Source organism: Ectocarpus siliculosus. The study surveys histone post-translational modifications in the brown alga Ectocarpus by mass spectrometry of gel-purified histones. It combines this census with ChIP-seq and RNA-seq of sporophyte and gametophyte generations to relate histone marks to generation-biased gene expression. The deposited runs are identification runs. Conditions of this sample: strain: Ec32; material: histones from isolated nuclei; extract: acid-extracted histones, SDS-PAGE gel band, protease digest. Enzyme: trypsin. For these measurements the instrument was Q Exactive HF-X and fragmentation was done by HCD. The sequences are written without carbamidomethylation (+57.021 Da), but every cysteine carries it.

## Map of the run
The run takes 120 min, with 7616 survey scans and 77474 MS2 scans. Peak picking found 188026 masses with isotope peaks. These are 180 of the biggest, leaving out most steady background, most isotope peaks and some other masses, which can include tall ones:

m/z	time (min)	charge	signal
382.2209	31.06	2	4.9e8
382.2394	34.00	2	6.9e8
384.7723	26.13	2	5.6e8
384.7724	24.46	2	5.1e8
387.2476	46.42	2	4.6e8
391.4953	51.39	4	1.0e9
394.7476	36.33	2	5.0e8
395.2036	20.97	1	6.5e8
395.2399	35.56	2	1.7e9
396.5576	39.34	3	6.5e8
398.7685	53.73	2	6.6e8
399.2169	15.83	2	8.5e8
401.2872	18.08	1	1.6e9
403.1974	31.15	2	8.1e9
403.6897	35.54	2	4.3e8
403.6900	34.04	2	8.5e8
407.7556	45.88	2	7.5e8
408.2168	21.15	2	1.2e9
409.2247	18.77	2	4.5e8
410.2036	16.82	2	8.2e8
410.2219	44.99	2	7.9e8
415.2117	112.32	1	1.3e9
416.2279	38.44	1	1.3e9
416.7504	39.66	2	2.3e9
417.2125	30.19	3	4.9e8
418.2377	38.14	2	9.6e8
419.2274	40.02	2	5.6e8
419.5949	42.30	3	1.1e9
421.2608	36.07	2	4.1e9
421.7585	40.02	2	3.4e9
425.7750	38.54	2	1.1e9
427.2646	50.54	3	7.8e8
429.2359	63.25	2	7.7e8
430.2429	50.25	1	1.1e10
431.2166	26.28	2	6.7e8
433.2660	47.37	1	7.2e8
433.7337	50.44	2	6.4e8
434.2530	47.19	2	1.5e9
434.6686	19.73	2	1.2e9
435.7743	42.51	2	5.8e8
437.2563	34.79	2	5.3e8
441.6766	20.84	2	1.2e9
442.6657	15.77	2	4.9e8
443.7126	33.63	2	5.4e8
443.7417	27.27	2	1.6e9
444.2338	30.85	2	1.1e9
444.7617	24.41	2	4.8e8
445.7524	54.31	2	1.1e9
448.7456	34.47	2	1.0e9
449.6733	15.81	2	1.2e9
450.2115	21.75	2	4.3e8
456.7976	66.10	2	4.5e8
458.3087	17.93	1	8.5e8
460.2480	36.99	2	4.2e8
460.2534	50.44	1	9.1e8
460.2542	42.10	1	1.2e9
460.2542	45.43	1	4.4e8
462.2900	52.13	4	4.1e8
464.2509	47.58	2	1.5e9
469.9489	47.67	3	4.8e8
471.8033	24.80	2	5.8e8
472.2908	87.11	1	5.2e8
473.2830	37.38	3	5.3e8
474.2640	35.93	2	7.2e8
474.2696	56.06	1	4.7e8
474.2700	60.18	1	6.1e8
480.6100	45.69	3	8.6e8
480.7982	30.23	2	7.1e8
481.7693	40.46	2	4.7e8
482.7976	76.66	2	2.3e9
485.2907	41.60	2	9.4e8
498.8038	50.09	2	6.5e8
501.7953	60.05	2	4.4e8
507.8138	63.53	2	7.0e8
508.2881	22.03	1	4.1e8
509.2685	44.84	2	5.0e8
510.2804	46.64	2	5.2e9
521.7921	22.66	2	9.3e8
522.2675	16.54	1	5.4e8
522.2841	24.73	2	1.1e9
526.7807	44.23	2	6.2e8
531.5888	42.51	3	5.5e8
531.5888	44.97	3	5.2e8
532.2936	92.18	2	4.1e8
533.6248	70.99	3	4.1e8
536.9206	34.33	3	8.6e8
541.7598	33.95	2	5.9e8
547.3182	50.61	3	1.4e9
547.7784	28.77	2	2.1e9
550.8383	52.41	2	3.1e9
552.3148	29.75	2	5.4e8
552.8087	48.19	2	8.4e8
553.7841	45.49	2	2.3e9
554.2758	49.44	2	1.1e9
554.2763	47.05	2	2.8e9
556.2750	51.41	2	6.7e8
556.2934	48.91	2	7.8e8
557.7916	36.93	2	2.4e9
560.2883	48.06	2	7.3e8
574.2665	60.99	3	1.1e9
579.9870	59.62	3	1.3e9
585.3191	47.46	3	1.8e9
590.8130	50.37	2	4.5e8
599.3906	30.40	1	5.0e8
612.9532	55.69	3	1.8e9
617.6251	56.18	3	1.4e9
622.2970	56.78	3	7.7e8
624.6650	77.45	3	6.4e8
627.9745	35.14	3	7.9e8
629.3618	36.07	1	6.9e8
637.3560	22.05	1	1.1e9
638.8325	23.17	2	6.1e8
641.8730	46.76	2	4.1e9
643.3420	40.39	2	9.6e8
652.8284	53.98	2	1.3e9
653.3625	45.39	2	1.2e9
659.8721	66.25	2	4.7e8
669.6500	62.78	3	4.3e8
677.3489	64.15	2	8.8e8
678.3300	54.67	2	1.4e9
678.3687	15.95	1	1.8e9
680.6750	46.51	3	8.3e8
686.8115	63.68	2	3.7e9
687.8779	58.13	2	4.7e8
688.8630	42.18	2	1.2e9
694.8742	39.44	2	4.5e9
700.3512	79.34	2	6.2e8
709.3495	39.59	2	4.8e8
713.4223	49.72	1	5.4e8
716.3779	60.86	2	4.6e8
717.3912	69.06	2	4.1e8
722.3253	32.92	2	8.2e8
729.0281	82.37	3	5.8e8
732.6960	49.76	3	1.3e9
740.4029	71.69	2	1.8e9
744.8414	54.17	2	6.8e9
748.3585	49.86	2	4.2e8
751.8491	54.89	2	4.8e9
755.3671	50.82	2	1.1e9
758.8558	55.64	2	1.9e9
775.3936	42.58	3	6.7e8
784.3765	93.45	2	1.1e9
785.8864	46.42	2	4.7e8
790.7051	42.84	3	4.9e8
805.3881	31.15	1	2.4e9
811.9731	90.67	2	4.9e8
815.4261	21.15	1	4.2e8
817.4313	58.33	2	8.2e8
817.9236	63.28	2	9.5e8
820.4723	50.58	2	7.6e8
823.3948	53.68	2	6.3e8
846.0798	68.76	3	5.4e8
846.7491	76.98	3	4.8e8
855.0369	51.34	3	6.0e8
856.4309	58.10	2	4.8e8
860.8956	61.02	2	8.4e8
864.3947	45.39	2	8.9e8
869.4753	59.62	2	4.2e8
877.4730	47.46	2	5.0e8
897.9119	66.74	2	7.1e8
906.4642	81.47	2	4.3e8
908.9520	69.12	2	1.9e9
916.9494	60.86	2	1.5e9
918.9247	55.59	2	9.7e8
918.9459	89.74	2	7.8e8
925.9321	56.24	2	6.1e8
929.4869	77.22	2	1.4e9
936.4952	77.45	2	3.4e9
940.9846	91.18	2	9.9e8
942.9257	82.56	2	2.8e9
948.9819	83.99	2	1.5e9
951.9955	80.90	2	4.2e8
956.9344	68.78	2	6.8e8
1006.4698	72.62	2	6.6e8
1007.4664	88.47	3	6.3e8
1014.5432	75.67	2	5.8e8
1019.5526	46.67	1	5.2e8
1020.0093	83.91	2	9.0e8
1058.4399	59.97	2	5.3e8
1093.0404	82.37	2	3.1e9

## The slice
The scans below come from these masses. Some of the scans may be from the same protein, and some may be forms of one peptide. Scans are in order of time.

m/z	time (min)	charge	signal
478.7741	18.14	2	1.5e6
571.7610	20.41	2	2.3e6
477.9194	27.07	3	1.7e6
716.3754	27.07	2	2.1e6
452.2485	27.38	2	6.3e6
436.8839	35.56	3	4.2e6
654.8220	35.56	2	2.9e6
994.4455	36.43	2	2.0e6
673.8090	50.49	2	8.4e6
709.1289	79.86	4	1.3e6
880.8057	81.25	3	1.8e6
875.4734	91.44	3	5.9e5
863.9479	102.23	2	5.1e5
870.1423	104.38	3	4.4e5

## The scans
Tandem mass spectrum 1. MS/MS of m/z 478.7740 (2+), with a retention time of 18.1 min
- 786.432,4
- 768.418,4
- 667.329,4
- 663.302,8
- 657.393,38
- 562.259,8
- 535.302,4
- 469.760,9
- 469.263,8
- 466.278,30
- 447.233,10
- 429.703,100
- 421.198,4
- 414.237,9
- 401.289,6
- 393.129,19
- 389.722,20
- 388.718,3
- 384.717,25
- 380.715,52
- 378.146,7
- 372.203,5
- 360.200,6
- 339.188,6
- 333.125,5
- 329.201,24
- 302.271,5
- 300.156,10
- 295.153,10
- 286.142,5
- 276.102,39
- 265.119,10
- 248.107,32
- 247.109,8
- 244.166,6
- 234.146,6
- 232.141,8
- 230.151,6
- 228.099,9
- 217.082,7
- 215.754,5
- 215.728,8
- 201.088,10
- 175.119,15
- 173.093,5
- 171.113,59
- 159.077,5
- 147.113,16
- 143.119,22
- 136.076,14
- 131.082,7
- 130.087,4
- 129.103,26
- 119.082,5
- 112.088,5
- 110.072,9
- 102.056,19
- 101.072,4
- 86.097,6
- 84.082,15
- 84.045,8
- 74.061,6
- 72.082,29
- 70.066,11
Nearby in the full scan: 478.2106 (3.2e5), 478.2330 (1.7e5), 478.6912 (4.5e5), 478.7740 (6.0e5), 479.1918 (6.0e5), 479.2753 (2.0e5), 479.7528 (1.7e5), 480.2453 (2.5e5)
Putative peptide: VAEPSTKPK (highly likely)
Source protein: Translation initiation factor IF-2, chloroplastic (PTIF2, D7FJE9)
Fragment annotation: 171.11 is b2; 657.39 is y6; 72.08 is immonium V; 129.10 is y1-H2O; 384.72 is y7-H2O++; 329.20 is y6++; 143.12 is a2; 102.06 is immonium E; 147.11 is y1; 84.08 is immonium K-NH3; 70.07 is immonium P; 300.16 is b3; 414.24 is int(PSTK); 84.05 is immonium E-H2O; 74.06 is immonium T; 244.17 is y2; 286.14 is int(PST); 130.09 is y1-NH3; 786.43 is y7

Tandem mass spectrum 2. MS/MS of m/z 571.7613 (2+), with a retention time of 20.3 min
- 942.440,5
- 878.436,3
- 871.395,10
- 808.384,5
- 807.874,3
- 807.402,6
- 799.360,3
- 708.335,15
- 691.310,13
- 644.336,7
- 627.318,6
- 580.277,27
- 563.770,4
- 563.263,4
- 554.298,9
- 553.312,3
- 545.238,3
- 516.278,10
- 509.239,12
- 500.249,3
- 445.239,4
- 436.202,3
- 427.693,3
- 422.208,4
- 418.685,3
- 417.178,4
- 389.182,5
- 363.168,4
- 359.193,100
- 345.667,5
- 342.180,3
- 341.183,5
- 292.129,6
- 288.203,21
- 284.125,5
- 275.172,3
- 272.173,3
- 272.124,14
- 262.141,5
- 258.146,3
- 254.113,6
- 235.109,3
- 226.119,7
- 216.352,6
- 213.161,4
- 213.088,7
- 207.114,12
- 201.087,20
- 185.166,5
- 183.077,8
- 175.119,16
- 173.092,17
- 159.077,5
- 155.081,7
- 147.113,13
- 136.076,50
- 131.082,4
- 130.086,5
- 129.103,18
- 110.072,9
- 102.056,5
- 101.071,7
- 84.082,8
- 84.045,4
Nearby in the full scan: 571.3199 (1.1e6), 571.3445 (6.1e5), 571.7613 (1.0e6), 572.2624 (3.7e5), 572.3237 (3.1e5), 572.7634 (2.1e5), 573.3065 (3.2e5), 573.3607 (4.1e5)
Putative peptide: EAAYQASM(+15.99)QK (almost certain)
Source protein: V-type proton ATPase subunit G (Esi_0136_0046, D7FJS2)
Fragment annotation: 136.08 is immonium Y; 580.28 is y5; 201.09 is b2; 129.10 is y1-H2O; 173.09 is a2; 708.34 is y6; 272.12 is b3; 691.31 is y6-NH3; 147.11 is y1; 509.24 is y4; 207.11 is int(AY-CO); 516.28 is y5-CH4SO; 871.40 is y7; 84.08 is immonium K-NH3; 183.08 is b2-H2O; 644.34 is y6-CH4SO; 101.07 is immonium Q; 292.13 is int(YQ); 254.11 is b3-H2O; 807.40 is y7-CH4SO; 102.06 is a1; 942.44 is y8; 159.08 is int(AS); 130.09 is y1-NH3; 345.67 is y6-H2O++; 445.24 is y4-CH4SO; 131.08 is int(AS-CO); 422.21 is y3; 363.17 is int(AYQ); 84.05 is immonium E-H2O; 417.18 is b4-H2O; 878.44 is y8-CH4SO; 258.15 is y2-NH3; 235.11 is int(AY); 545.24 is b5-H2O; 427.69 is y7-NH3++; 275.17 is y2; 436.20 is y7++

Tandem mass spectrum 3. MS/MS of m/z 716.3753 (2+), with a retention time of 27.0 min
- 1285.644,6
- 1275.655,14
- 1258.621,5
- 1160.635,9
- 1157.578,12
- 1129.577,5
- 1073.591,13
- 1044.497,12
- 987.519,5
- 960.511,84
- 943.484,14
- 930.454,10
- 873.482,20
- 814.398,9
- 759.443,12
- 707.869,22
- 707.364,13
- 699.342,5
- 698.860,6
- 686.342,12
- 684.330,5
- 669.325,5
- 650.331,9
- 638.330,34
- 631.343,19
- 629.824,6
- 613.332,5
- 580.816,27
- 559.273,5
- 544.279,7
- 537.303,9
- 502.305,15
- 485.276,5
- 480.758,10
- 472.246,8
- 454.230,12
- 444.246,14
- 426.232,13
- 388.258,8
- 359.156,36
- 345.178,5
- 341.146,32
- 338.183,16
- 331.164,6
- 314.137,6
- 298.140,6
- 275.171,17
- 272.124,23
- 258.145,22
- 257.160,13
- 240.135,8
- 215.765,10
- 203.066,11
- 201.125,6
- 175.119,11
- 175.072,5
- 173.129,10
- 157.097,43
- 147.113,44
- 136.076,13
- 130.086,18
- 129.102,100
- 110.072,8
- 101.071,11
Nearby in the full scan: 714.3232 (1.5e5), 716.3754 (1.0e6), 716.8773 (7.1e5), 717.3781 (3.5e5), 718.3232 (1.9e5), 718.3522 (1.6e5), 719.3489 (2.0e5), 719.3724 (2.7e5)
Putative peptide: GVDSISNKENLQK (almost certain)
Source protein: Similar to Mucin-1 (MUC-1) (Polymorphic epithelial mucin) (PEM) (PEMT) (Episialin) (Tumor-associated mucin) (Carcinoma-associated mucin) (Tumor-associated epithelial membrane antigen) (EMA) (Esi_0067_0021, D7G5P7)
Fragment annotation: 129.10 is a2; 960.51 is y8; 147.11 is y1; 157.10 is b2; 359.16 is b4; 638.33 is y11++; 341.15 is b4-H2O; 580.82 is y10++; 272.12 is b3; 707.87 is precursor-NH3++; 258.15 is y2-NH3; 873.48 is y7; 631.34 is y5; 130.09 is y1-NH3; 275.17 is y2; 502.31 is y4; 1275.66 is y11; 943.48 is y8-NH3; 444.25 is a5; 707.36 is precursor-H2O++; 1073.59 is y9; 257.16 is y2-H2O; 454.23 is b5-H2O; 1044.50 is b10; 759.44 is y6; 1157.58 is b11; 203.07 is int(DS); 101.07 is immonium Q; 480.76 is y8++; 930.45 is b9; 173.13 is int(SI-CO); 1160.64 is y10; 537.30 is y9++; 472.25 is b5; 388.26 is y3; 629.82 is y11-NH3++; 1285.64 is b12; 201.13 is int(SI); 331.16 is a4; 559.27 is b6; 613.33 is y5-H2O; 1258.62 is y11-NH3; 175.07 is int(DS-CO); 485.28 is y4-NH3

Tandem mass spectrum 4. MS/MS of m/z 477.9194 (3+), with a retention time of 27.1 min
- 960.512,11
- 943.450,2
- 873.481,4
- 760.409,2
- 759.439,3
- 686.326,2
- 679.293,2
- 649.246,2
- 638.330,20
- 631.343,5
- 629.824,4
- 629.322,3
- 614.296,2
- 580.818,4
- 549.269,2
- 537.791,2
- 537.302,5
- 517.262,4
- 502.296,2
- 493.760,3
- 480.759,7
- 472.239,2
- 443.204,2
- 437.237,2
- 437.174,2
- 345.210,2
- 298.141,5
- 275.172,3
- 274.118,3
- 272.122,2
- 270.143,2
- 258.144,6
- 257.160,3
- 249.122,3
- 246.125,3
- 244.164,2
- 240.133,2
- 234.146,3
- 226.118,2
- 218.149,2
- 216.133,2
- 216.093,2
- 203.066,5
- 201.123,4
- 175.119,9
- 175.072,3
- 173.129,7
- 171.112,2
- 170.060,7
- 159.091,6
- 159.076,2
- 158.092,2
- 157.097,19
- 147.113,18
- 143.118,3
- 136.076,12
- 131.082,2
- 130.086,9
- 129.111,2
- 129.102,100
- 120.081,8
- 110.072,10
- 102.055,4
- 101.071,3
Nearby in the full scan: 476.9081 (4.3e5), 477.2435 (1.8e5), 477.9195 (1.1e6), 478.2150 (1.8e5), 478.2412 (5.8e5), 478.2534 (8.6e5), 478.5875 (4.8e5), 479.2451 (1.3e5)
Same neutral mass as scan 3, at another charge and at about the same time. Shared peaks include scan 3's y5, y6, y7, y8, y8++, y9++, y10++ and y11++.
Putative peptide: GVDSISNKENLQK (almost certain)
Source protein: Similar to Mucin-1 (MUC-1) (Polymorphic epithelial mucin) (PEM) (PEMT) (Episialin) (Tumor-associated mucin) (Carcinoma-associated mucin) (Tumor-associated epithelial membrane antigen) (EMA) (Esi_0067_0021, D7G5P7)
Fragment annotation: 129.10 is a2; 638.33 is y11++; 157.10 is b2; 147.11 is y1; 960.51 is y8; 130.09 is y1-NH3; 480.76 is y8++; 173.13 is int(SI-CO); 258.14 is y2-NH3; 537.30 is y9++; 203.07 is int(DS); 631.34 is y5; 580.82 is y10++; 629.82 is y11-NH3++; 201.12 is int(SI); 873.48 is y7; 102.06 is immonium E; 759.44 is y6; 175.07 is int(DS-CO); 275.17 is y2; 629.32 is y11-H2O++; 257.16 is y2-H2O; 101.07 is immonium Q; 502.30 is y4; 472.24 is b5; 272.12 is b3

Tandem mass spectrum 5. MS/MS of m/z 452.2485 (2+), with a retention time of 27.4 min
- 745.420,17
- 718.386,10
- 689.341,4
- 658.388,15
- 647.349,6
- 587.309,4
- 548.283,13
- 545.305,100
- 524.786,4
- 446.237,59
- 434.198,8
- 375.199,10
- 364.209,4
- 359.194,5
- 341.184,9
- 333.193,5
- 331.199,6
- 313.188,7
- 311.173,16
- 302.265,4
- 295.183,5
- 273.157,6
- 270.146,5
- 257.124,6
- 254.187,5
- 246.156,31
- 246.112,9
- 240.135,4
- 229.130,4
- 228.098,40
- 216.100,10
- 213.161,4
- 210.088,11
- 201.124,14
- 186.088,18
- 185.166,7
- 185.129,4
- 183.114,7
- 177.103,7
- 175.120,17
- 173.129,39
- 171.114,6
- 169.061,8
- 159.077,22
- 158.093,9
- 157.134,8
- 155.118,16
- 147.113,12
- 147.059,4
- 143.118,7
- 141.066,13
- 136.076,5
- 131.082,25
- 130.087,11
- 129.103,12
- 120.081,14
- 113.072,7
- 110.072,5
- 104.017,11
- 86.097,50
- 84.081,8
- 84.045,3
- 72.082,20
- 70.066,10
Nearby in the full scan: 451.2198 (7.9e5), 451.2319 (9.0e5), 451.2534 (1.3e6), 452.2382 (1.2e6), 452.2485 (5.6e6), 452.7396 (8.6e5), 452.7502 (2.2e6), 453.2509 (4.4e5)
Putative peptide: ASSIVAEAR (almost certain)
Source protein: V-type proton ATPase subunit G (Esi_0136_0046, D7FJS2)
Fragment annotation: 545.31 is y5; 446.24 is y4; 86.10 is immonium L/I; 228.10 is b3-H2O; 173.13 is int(SI-CO); 246.16 is y2; 131.08 is a2; 159.08 is b2; 72.08 is immonium V; 175.12 is y1; 745.42 is y7; 658.39 is y6; 201.12 is int(SI); 141.07 is b2-H2O; 375.20 is y3; 341.18 is b4-H2O; 158.09 is y1-NH3; 246.11 is b3; 185.17 is int(IV-CO); 183.11 is int(SI-H2O); 143.12 is int(VA-CO); 171.11 is int(VA); 273.16 is y5++; 331.20 is a4; 359.19 is b4; 229.13 is y2-NH3; 364.21 is y7-H2O++; 213.16 is int(IV); 84.05 is immonium E-H2O

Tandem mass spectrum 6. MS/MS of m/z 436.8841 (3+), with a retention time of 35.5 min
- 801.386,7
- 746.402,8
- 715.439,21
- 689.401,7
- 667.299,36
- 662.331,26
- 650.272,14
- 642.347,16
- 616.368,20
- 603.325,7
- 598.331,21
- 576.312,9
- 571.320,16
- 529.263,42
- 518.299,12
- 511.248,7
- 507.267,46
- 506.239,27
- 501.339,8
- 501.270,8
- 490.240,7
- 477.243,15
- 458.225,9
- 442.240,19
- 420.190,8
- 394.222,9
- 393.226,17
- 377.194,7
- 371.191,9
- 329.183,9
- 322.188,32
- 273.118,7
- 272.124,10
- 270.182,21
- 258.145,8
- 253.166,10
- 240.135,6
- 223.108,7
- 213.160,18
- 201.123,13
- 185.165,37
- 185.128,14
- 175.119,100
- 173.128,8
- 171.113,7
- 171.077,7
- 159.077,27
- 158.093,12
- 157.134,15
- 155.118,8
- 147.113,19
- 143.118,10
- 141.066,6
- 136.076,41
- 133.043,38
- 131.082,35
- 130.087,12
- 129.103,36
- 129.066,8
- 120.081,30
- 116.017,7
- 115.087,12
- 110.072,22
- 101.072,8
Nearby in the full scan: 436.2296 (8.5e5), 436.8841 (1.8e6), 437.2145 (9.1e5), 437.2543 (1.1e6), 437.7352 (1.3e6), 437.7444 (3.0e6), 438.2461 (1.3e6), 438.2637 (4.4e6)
Putative peptide: KEAEALCNAFR (almost certain)
Source protein: V-type proton ATPase subunit G (Esi_0136_0046, D7FJS2)
Fragment annotation: 175.12 is y1; 507.27 is y4; 529.26 is b5; 133.04 is immonium C(cam); 667.30 is y5; 322.19 is y2; 120.08 is immonium F; 393.23 is y3; 642.35 is b6; 650.27 is y5-NH3; 158.09 is y1-NH3; 272.12 is int(AEA); 458.23 is b4; 329.18 is b3; 258.15 is b2; 501.27 is a5; 490.24 is y4-NH3; 511.25 is b5-H2O; 240.14 is b2-H2O

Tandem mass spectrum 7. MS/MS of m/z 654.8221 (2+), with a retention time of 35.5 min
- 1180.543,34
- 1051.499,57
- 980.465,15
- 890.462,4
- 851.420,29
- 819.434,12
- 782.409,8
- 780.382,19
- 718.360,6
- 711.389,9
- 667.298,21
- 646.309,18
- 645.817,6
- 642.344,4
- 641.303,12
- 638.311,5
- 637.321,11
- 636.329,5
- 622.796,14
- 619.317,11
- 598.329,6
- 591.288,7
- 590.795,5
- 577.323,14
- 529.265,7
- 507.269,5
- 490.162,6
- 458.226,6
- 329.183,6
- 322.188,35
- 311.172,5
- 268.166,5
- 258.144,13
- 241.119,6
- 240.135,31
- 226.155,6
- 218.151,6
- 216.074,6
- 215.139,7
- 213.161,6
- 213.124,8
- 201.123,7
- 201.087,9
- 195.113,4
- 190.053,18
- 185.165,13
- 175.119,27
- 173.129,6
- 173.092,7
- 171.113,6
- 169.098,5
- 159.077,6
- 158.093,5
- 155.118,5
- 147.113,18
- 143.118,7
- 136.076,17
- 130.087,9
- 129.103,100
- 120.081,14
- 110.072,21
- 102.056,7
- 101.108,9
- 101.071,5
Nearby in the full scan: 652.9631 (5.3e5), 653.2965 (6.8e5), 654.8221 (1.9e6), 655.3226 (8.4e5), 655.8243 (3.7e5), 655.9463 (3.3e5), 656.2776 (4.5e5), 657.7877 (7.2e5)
Same neutral mass as scan 6, in a different charge state and at about the same time. Recurring here: scan 6's b3, b4, b5, b6, y1, y2, y4 and y5.
Putative peptide: KEAEALCNAFR (almost certain)
Source protein: V-type proton ATPase subunit G (Esi_0136_0046, D7FJS2)
Fragment annotation: 1051.50 is y9; 322.19 is y2; 1180.54 is y10; 240.14 is b2-H2O; 851.42 is y7; 175.12 is y1; 667.30 is y5; 780.38 is y6; 646.31 is precursor-NH3++; 980.47 is y8; 120.08 is immonium F; 258.14 is b2; 201.09 is int(EA); 101.11 is a1; 173.09 is int(EA-CO); 102.06 is immonium E; 529.27 is b5; 645.82 is precursor-H2O++; 458.23 is b4; 329.18 is b3; 241.12 is b2-NH3; 507.27 is y4; 311.17 is b3-H2O; 158.09 is y1-NH3; 642.34 is b6

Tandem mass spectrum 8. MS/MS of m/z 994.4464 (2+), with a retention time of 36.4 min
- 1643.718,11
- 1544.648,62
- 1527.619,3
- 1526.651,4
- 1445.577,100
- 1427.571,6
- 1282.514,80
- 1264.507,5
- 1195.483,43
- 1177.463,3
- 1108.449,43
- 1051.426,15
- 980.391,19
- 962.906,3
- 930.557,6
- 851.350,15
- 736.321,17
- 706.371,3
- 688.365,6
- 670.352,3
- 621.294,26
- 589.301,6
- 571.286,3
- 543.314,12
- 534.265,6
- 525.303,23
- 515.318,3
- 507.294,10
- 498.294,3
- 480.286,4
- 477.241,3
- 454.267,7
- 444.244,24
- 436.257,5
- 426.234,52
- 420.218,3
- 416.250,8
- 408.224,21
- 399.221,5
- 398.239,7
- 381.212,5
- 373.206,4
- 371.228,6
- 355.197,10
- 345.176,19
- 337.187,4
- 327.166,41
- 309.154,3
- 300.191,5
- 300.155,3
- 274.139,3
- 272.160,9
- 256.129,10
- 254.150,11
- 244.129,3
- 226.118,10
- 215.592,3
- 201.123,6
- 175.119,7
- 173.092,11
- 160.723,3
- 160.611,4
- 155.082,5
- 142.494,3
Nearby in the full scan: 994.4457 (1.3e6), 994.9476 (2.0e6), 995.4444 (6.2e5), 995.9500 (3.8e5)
Putative peptide: ATATVVYSSGAEDDSGGSSAR (almost certain)
Source protein: Similar to Mucin-1 (MUC-1) (Polymorphic epithelial mucin) (PEM) (PEMT) (Episialin) (Tumor-associated mucin) (Carcinoma-associated mucin) (Tumor-associated epithelial membrane antigen) (EMA) (Esi_0067_0021, D7G5P7)
Fragment annotation: 1445.58 is y15; 1282.51 is y14; 1544.65 is y16; 426.23 is b5-H2O; 1108.45 is y12; 1195.48 is y13; 327.17 is b4-H2O; 621.29 is y7; 444.24 is b5; 525.30 is b6-H2O; 345.18 is b4; 980.39 is y10; 736.32 is y8; 1051.43 is y11; 851.35 is y9; 543.31 is b6; 173.09 is b2; 254.15 is int(ATV-H2O); 1643.72 is y17; 226.12 is b3-H2O; 256.13 is int(TAT-H2O); 272.16 is int(ATV); 416.25 is a5; 175.12 is y1; 1427.57 is y15-H2O; 534.27 is y6; 201.12 is int(TV); 688.37 is b7-H2O; 371.23 is int(ATVV); 155.08 is b2-H2O; 1264.51 is y14-H2O; 300.19 is int(TVV); 373.21 is int(TATV); 1177.46 is y13-H2O; 477.24 is y5; 244.13 is b3; 420.22 is y4; 1527.62 is y16-NH3; 274.14 is int(TAT); 515.32 is a6; 706.37 is b7

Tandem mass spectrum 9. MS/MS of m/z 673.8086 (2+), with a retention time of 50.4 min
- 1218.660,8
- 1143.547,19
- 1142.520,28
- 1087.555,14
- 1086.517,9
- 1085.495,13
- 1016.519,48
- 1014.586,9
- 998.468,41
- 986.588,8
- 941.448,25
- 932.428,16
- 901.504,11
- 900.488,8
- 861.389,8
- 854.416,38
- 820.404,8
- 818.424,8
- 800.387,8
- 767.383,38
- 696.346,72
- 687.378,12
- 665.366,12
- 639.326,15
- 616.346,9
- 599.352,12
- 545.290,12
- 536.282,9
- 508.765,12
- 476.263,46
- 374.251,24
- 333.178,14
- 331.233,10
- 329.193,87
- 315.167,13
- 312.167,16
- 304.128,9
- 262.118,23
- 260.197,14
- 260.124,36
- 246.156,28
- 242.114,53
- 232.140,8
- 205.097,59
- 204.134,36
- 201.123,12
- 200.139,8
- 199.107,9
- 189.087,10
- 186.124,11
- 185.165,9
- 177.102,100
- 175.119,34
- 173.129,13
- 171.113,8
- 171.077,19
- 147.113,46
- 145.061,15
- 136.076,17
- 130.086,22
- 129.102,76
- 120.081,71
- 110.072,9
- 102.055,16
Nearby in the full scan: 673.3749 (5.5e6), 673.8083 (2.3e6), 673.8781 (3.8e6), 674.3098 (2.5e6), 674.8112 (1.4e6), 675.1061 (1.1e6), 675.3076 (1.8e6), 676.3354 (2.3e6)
Putative peptide: GFGSGSSAGYFPGR (almost certain)
Source protein: Translation initiation factor IF-2, chloroplastic (PTIF2, D7FJE9)
Fragment annotation: 177.10 is a2; 329.19 is y3; 696.35 is y6; 120.08 is immonium F; 205.10 is b2; 476.26 is y4; 998.47 is y10; 854.42 is y8; 767.38 is y7; 175.12 is y1; 1142.52 is y12; 941.45 is y9; 262.12 is b3; 136.08 is immonium Y; 312.17 is y3-NH3; 145.06 is int(GS); 639.33 is y5; 1085.50 is y11; 232.14 is y2
Probably mixed in: STAAPTMAAALDAR, charge 2, m/z 673.84; its peaks: 189.09 is b2; 246.16 is y2; 260.12 is b3; 687.38 is y7; 818.42 is y8; 1016.52 is y10; 1087.56 is y11

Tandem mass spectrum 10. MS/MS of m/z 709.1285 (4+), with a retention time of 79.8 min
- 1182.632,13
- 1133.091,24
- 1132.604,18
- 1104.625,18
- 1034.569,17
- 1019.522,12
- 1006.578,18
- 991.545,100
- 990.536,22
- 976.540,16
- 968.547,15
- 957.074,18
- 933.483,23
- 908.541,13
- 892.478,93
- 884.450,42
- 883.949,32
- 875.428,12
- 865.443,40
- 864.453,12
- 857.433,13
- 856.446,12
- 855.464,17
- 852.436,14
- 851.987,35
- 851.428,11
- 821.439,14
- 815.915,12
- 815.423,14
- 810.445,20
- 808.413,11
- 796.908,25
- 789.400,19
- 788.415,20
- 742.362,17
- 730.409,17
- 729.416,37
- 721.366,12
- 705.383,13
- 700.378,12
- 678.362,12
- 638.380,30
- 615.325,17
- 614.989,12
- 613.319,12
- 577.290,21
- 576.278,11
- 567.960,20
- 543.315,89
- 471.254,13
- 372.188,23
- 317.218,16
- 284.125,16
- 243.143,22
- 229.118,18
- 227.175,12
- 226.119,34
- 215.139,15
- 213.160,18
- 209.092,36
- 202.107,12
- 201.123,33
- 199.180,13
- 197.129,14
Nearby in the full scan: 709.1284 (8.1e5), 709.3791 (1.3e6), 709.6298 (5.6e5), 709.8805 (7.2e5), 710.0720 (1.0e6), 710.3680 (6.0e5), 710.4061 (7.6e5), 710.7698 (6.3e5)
Putative peptide: NKEVVGDLLVHEVCHIVYSVPEGLK (almost certain)
Source protein: V-type proton ATPase subunit G (Esi_0136_0046, D7FJS2)
Fragment annotation: 991.55 is y9; 892.48 is y8; 543.32 is y5; 884.45 is y15++ 13C; 865.44 is b15++; 729.42 is y7; 226.12 is b2-NH3; 201.12 is int(EV-CO); 883.95 is y15++; 796.91 is b14++; 933.48 is y16++; 372.19 is b3; 243.14 is b2; 577.29 is b15+++; 788.42 is y21+++; 213.16 is int(LV); 229.12 is int(EV); 1132.60 is y20++; 1104.63 is y10; 742.36 is b7; 615.33 is b16+++ 13C; 855.46 is b8; 284.13 is int(PEG); 317.22 is y3; 968.55 is b9; 197.13 is int(VP); 815.42 is y14++; 821.44 is y22+++; 199.18 is int(LL-CO); 471.25 is b4; 614.99 is b16+++; 875.43 is y15-NH3++; 856.45 is b15-H2O++; 864.45 is y23+++; 227.18 is int(LL)

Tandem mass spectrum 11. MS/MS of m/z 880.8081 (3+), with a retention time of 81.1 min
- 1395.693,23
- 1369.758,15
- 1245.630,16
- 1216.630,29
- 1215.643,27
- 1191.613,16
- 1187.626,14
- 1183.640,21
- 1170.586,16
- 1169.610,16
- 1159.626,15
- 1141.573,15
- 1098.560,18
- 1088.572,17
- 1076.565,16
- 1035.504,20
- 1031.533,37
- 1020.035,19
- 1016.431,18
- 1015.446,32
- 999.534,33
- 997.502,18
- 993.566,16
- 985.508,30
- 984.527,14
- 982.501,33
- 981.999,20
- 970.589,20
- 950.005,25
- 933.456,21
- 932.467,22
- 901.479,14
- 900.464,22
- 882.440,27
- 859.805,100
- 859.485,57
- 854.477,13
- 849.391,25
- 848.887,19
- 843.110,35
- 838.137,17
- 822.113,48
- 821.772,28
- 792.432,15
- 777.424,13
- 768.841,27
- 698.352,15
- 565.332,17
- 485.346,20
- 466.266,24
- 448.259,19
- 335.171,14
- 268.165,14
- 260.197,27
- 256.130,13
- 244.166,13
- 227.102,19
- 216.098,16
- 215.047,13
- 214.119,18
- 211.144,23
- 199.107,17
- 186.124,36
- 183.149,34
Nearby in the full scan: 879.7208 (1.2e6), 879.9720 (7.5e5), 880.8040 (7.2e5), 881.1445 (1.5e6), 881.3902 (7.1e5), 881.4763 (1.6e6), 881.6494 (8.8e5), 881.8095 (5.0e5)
Putative peptide: LPGPTIVVSELAEM(+15.99)M(+15.99)EVRPAEVLK (highly likely)
Source protein: Translation initiation factor IF-2, chloroplastic (PTIF2, D7FJE9)
Fragment annotation: 1031.53 is y18++; 843.11 is y23+++; 183.15 is a2; 999.53 is y18-CH4SO++; 982.50 is y17++ 13C; 1215.64 is y22++; 260.20 is y2; 950.01 is y17-CH4SO++; 466.27 is b5; 211.14 is b2; 932.47 is y16++; 900.46 is y16-CH4SO++; 1183.64 is y22-CH4SO++; 982.00 is y17++; 448.26 is b5-H2O; 565.33 is int(PGPTIV); 993.57 is b10; 1141.57 is b21++; 268.17 is b3; 256.13 is int(GPT)

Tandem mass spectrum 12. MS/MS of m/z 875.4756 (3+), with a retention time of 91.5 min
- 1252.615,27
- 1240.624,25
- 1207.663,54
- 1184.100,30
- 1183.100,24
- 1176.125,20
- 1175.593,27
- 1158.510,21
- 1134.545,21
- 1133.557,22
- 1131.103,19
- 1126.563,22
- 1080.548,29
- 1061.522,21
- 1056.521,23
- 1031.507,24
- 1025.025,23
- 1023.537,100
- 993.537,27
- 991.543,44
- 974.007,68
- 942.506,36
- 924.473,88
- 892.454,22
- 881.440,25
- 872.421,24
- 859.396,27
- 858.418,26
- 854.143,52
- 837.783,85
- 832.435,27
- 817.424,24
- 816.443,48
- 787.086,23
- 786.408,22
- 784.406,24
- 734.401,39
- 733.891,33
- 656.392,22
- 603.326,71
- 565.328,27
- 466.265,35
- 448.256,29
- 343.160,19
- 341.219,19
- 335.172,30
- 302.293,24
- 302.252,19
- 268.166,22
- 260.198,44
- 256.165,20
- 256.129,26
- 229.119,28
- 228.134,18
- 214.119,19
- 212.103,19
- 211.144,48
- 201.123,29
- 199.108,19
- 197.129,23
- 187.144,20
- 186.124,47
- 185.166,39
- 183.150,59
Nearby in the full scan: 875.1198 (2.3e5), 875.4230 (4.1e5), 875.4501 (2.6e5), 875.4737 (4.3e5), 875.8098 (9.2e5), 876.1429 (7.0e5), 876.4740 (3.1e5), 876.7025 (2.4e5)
Putative peptide: LPGPTIVVSELAEMM(+15.99)EVRPAEVLK (about even) / LPGPTIVVSELAEM(+15.99)MEVRPAEVLK (about even)
The doubt is over which residue is modified.
Source protein: Translation initiation factor IF-2, chloroplastic (PTIF2, D7FJE9)
Fragment annotation for the first candidate: 1023.54 is y18++; 924.47 is y16++; 837.78 is y23+++; 974.01 is y17++; 183.15 is a2; 854.14 is precursor-CH4SO+++; 211.14 is b2; 816.44 is y14++; 991.54 is y18-CH4SO++; 260.20 is y2; 466.27 is b5; 448.26 is b5-H2O; 256.13 is int(GPT); 872.42 is y15-NH3++; 1183.10 is b22++; 1025.03 is b19-NH3++; 268.17 is b3; 1133.56 is b21++; 656.39 is y6

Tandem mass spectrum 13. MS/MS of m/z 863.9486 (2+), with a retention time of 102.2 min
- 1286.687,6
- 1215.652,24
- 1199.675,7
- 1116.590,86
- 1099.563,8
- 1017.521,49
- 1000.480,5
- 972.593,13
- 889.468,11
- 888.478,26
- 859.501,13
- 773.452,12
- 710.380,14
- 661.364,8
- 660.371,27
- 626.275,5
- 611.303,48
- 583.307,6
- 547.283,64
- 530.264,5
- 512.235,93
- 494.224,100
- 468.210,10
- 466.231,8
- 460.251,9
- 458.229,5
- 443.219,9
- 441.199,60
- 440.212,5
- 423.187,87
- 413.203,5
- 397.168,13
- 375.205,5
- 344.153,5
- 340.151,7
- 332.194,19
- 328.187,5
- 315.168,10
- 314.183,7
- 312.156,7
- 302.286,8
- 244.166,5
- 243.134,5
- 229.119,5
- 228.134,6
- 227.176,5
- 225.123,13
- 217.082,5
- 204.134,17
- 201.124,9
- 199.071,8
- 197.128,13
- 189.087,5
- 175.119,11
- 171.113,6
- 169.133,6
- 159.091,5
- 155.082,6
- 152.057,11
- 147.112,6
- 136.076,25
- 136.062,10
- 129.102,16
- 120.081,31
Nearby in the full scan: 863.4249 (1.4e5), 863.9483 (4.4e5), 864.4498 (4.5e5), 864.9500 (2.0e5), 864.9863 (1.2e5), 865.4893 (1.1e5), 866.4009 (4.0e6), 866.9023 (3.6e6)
Putative peptide: (-17.03)-QLDTAVVEDIISQQGK (almost certain)
Source protein: Similar to Mucin-1 (MUC-1) (Polymorphic epithelial mucin) (PEM) (PEMT) (Episialin) (Tumor-associated mucin) (Carcinoma-associated mucin) (Tumor-associated epithelial membrane antigen) (EMA) (Esi_0067_0021, D7G5P7)
Fragment annotation: 494.22 is b5-H2O; 512.24 is b5; 423.19 is b4-H2O; 1116.59 is y10; 547.28 is y5; 441.20 is b4; 1017.52 is y9; 611.30 is b6; 660.37 is y6; 888.48 is y8; 1215.65 is y11; 332.19 is y3; 204.13 is y2; 129.10 is y1-H2O; 225.12 is b2; 197.13 is a2; 773.45 is y7; 315.17 is y3-NH3; 201.12 is int(IS); 460.25 is y4; 199.07 is int(DT-H2O); 1099.56 is y10-NH3; 312.16 is a3; 314.18 is y3-H2O; 340.15 is b3; 147.11 is y1; 171.11 is int(AV); 1286.69 is y12; 583.31 is a6; 229.12 is int(LD); 189.09 is int(DT-CO); 413.20 is a4; 328.19 is int(VVE); 217.08 is int(DT); 227.18 is int(II)

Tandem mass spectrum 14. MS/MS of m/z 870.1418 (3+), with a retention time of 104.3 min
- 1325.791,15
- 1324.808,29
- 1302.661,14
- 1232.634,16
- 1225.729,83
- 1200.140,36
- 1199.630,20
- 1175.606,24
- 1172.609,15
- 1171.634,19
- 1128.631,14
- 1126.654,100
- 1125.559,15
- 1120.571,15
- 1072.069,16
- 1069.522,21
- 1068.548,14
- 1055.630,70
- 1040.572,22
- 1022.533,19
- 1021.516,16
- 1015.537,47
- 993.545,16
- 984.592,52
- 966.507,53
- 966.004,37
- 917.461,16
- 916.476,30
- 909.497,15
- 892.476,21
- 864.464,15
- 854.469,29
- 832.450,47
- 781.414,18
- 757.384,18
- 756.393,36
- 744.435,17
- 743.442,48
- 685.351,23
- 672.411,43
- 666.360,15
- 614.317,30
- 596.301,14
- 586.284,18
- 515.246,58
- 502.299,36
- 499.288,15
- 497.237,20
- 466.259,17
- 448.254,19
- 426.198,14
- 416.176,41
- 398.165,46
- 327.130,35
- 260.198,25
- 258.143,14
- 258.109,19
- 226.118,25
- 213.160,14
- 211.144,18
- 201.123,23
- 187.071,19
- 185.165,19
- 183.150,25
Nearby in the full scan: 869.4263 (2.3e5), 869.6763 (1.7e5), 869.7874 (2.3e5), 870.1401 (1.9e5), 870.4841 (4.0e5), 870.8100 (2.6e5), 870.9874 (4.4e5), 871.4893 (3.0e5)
Relative to scan 11, the neutral mass is about 32.00 Da lighter. Shared peaks include that scan's b2, b5, b10 and y2. Moved by the same mass, divided by the ion's charge: scan 11's b21++ to 1125.56, y16++ to 916.48, y17++ to 966.00, y18++ to 1015.54, y22++ to 1199.63.
Putative peptide: LPGPTIVVSELAEMMEVRPAEVLK (highly likely)
Source protein: Translation initiation factor IF-2, chloroplastic (PTIF2, D7FJE9)
Fragment annotation: 966.51 is y17++ 13C; 1015.54 is y18++; 966.00 is y17++; 1200.14 is y22++ 13C; 916.48 is y16++; 260.20 is y2; 183.15 is a2; 1199.63 is y22++; 448.25 is b5-H2O; 1171.63 is y10; 211.14 is b2; 466.26 is b5; 1072.07 is y19++; 993.55 is b10; 1125.56 is b21++; 864.46 is precursor-NH3+++; 1302.66 is y11
Probably mixed in: DAASAVVAALQAGINQIK, charge 2, m/z 870.49; its peaks: 187.07 is b2; 258.11 is b3; 416.18 is b5; 515.25 is b6; 685.35 is b8; 1126.65 is y11

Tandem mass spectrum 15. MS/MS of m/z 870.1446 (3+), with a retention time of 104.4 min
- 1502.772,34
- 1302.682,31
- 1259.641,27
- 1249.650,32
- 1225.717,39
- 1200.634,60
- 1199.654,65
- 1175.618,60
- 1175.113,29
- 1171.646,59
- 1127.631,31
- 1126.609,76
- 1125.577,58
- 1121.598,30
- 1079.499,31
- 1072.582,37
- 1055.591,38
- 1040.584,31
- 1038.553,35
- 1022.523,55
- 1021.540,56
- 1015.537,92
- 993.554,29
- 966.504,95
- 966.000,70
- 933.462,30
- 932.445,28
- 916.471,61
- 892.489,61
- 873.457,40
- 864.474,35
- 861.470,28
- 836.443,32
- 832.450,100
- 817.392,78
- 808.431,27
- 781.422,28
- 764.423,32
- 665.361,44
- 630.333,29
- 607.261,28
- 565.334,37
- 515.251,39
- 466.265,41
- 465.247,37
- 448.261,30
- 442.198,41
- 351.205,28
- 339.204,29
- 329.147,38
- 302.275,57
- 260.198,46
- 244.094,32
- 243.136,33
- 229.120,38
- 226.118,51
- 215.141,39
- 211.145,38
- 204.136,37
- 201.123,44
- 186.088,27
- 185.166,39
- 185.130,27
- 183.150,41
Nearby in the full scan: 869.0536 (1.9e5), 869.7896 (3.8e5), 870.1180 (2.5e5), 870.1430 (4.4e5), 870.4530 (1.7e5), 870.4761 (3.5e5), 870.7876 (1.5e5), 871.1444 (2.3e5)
The same precursor as scan 14 and at about the same time. The peaks in common include that scan's b21++, y2, y10, y11, y16++, y17++, y18++ and y22++.
Putative peptide: LPGPTIVVSELAEMMEVRPAEVLK (highly likely)
Source protein: Translation initiation factor IF-2, chloroplastic (PTIF2, D7FJE9)
Fragment annotation: 832.45 is y23+++; 966.50 is y17++ 13C; 1015.54 is y18++; 966.00 is y17++; 1199.65 is y22++; 916.47 is y16++; 1175.62 is b22++ 13C; 1171.65 is y10; 1125.58 is b21++; 260.20 is y2; 466.27 is b5; 183.15 is a2; 211.15 is b2; 565.33 is int(PGPTIV); 864.47 is precursor-NH3+++; 1502.77 is y13; 1302.68 is y11; 448.26 is b5-H2O; 993.55 is b10; 1175.11 is b22++; 808.43 is y14++

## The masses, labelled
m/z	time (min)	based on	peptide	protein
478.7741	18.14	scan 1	VAEPSTKPK	PTIF2
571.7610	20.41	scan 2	EAAYQASM(+15.99)QK	V-type proton ATPase subunit G (D7FJS2)
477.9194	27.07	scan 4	GVDSISNKENLQK	Similar to Mucin-1 (MUC-1) (Polymorphic epithelial mucin) (PEM) (PEMT) (Episialin) (Tumor-associated mucin) (Carcinoma-associated mucin) (Tumor-associated epithelial membrane antigen) (EMA) (D7G5P7)
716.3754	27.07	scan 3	GVDSISNKENLQK	Similar to Mucin-1 (MUC-1) (Polymorphic epithelial mucin) (PEM) (PEMT) (Episialin) (Tumor-associated mucin) (Carcinoma-associated mucin) (Tumor-associated epithelial membrane antigen) (EMA) (D7G5P7)
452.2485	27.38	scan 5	ASSIVAEAR	V-type proton ATPase subunit G (D7FJS2)
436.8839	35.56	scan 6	KEAEALCNAFR	V-type proton ATPase subunit G (D7FJS2)
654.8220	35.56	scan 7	KEAEALCNAFR	V-type proton ATPase subunit G (D7FJS2)
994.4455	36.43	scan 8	ATATVVYSSGAEDDSGGSSAR	Similar to Mucin-1 (MUC-1) (Polymorphic epithelial mucin) (PEM) (PEMT) (Episialin) (Tumor-associated mucin) (Carcinoma-associated mucin) (Tumor-associated epithelial membrane antigen) (EMA) (D7G5P7)
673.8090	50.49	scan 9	GFGSGSSAGYFPGR	PTIF2
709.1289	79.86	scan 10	NKEVVGDLLVHEVCHIVYSVPEGLK	V-type proton ATPase subunit G (D7FJS2)
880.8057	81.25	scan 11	LPGPTIVVSELAEM(+15.99)M(+15.99)EVRPAEVLK	PTIF2
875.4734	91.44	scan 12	LPGPTIVVSELAEMM(+15.99)EVRPAEVLK (site uncertain)	PTIF2
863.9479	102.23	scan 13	(-17.03)-QLDTAVVEDIISQQGK	Similar to Mucin-1 (MUC-1) (Polymorphic epithelial mucin) (PEM) (PEMT) (Episialin) (Tumor-associated mucin) (Carcinoma-associated mucin) (Tumor-associated epithelial membrane antigen) (EMA) (D7G5P7)
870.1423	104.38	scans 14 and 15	LPGPTIVVSELAEMMEVRPAEVLK	PTIF2

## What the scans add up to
- Scans 1, 9, 11, 12, 14 and 15: 3 peptides of Translation initiation factor IF-2, chloroplastic (PTIF2, D7FJE9). These scans cover residues 102-115, 354-362 and 426-449 of its 1017 residues.
- Scans 2, 5, 6, 7 and 10: 4 peptides of V-type proton ATPase subunit G (Esi_0136_0046, D7FJS2). These scans cover residues 51-59, 71-81, 85-94 and 124-148 of its 155 residues.
- Scans 3, 4, 8 and 13: 3 peptides of Similar to Mucin-1 (MUC-1) (Polymorphic epithelial mucin) (PEM) (PEMT) (Episialin) (Tumor-associated mucin) (Carcinoma-associated mucin) (Tumor-associated epithelial membrane antigen) (EMA) (Esi_0067_0021, D7G5P7). These scans cover residues 813-846 and 966-981 of its 1196 residues.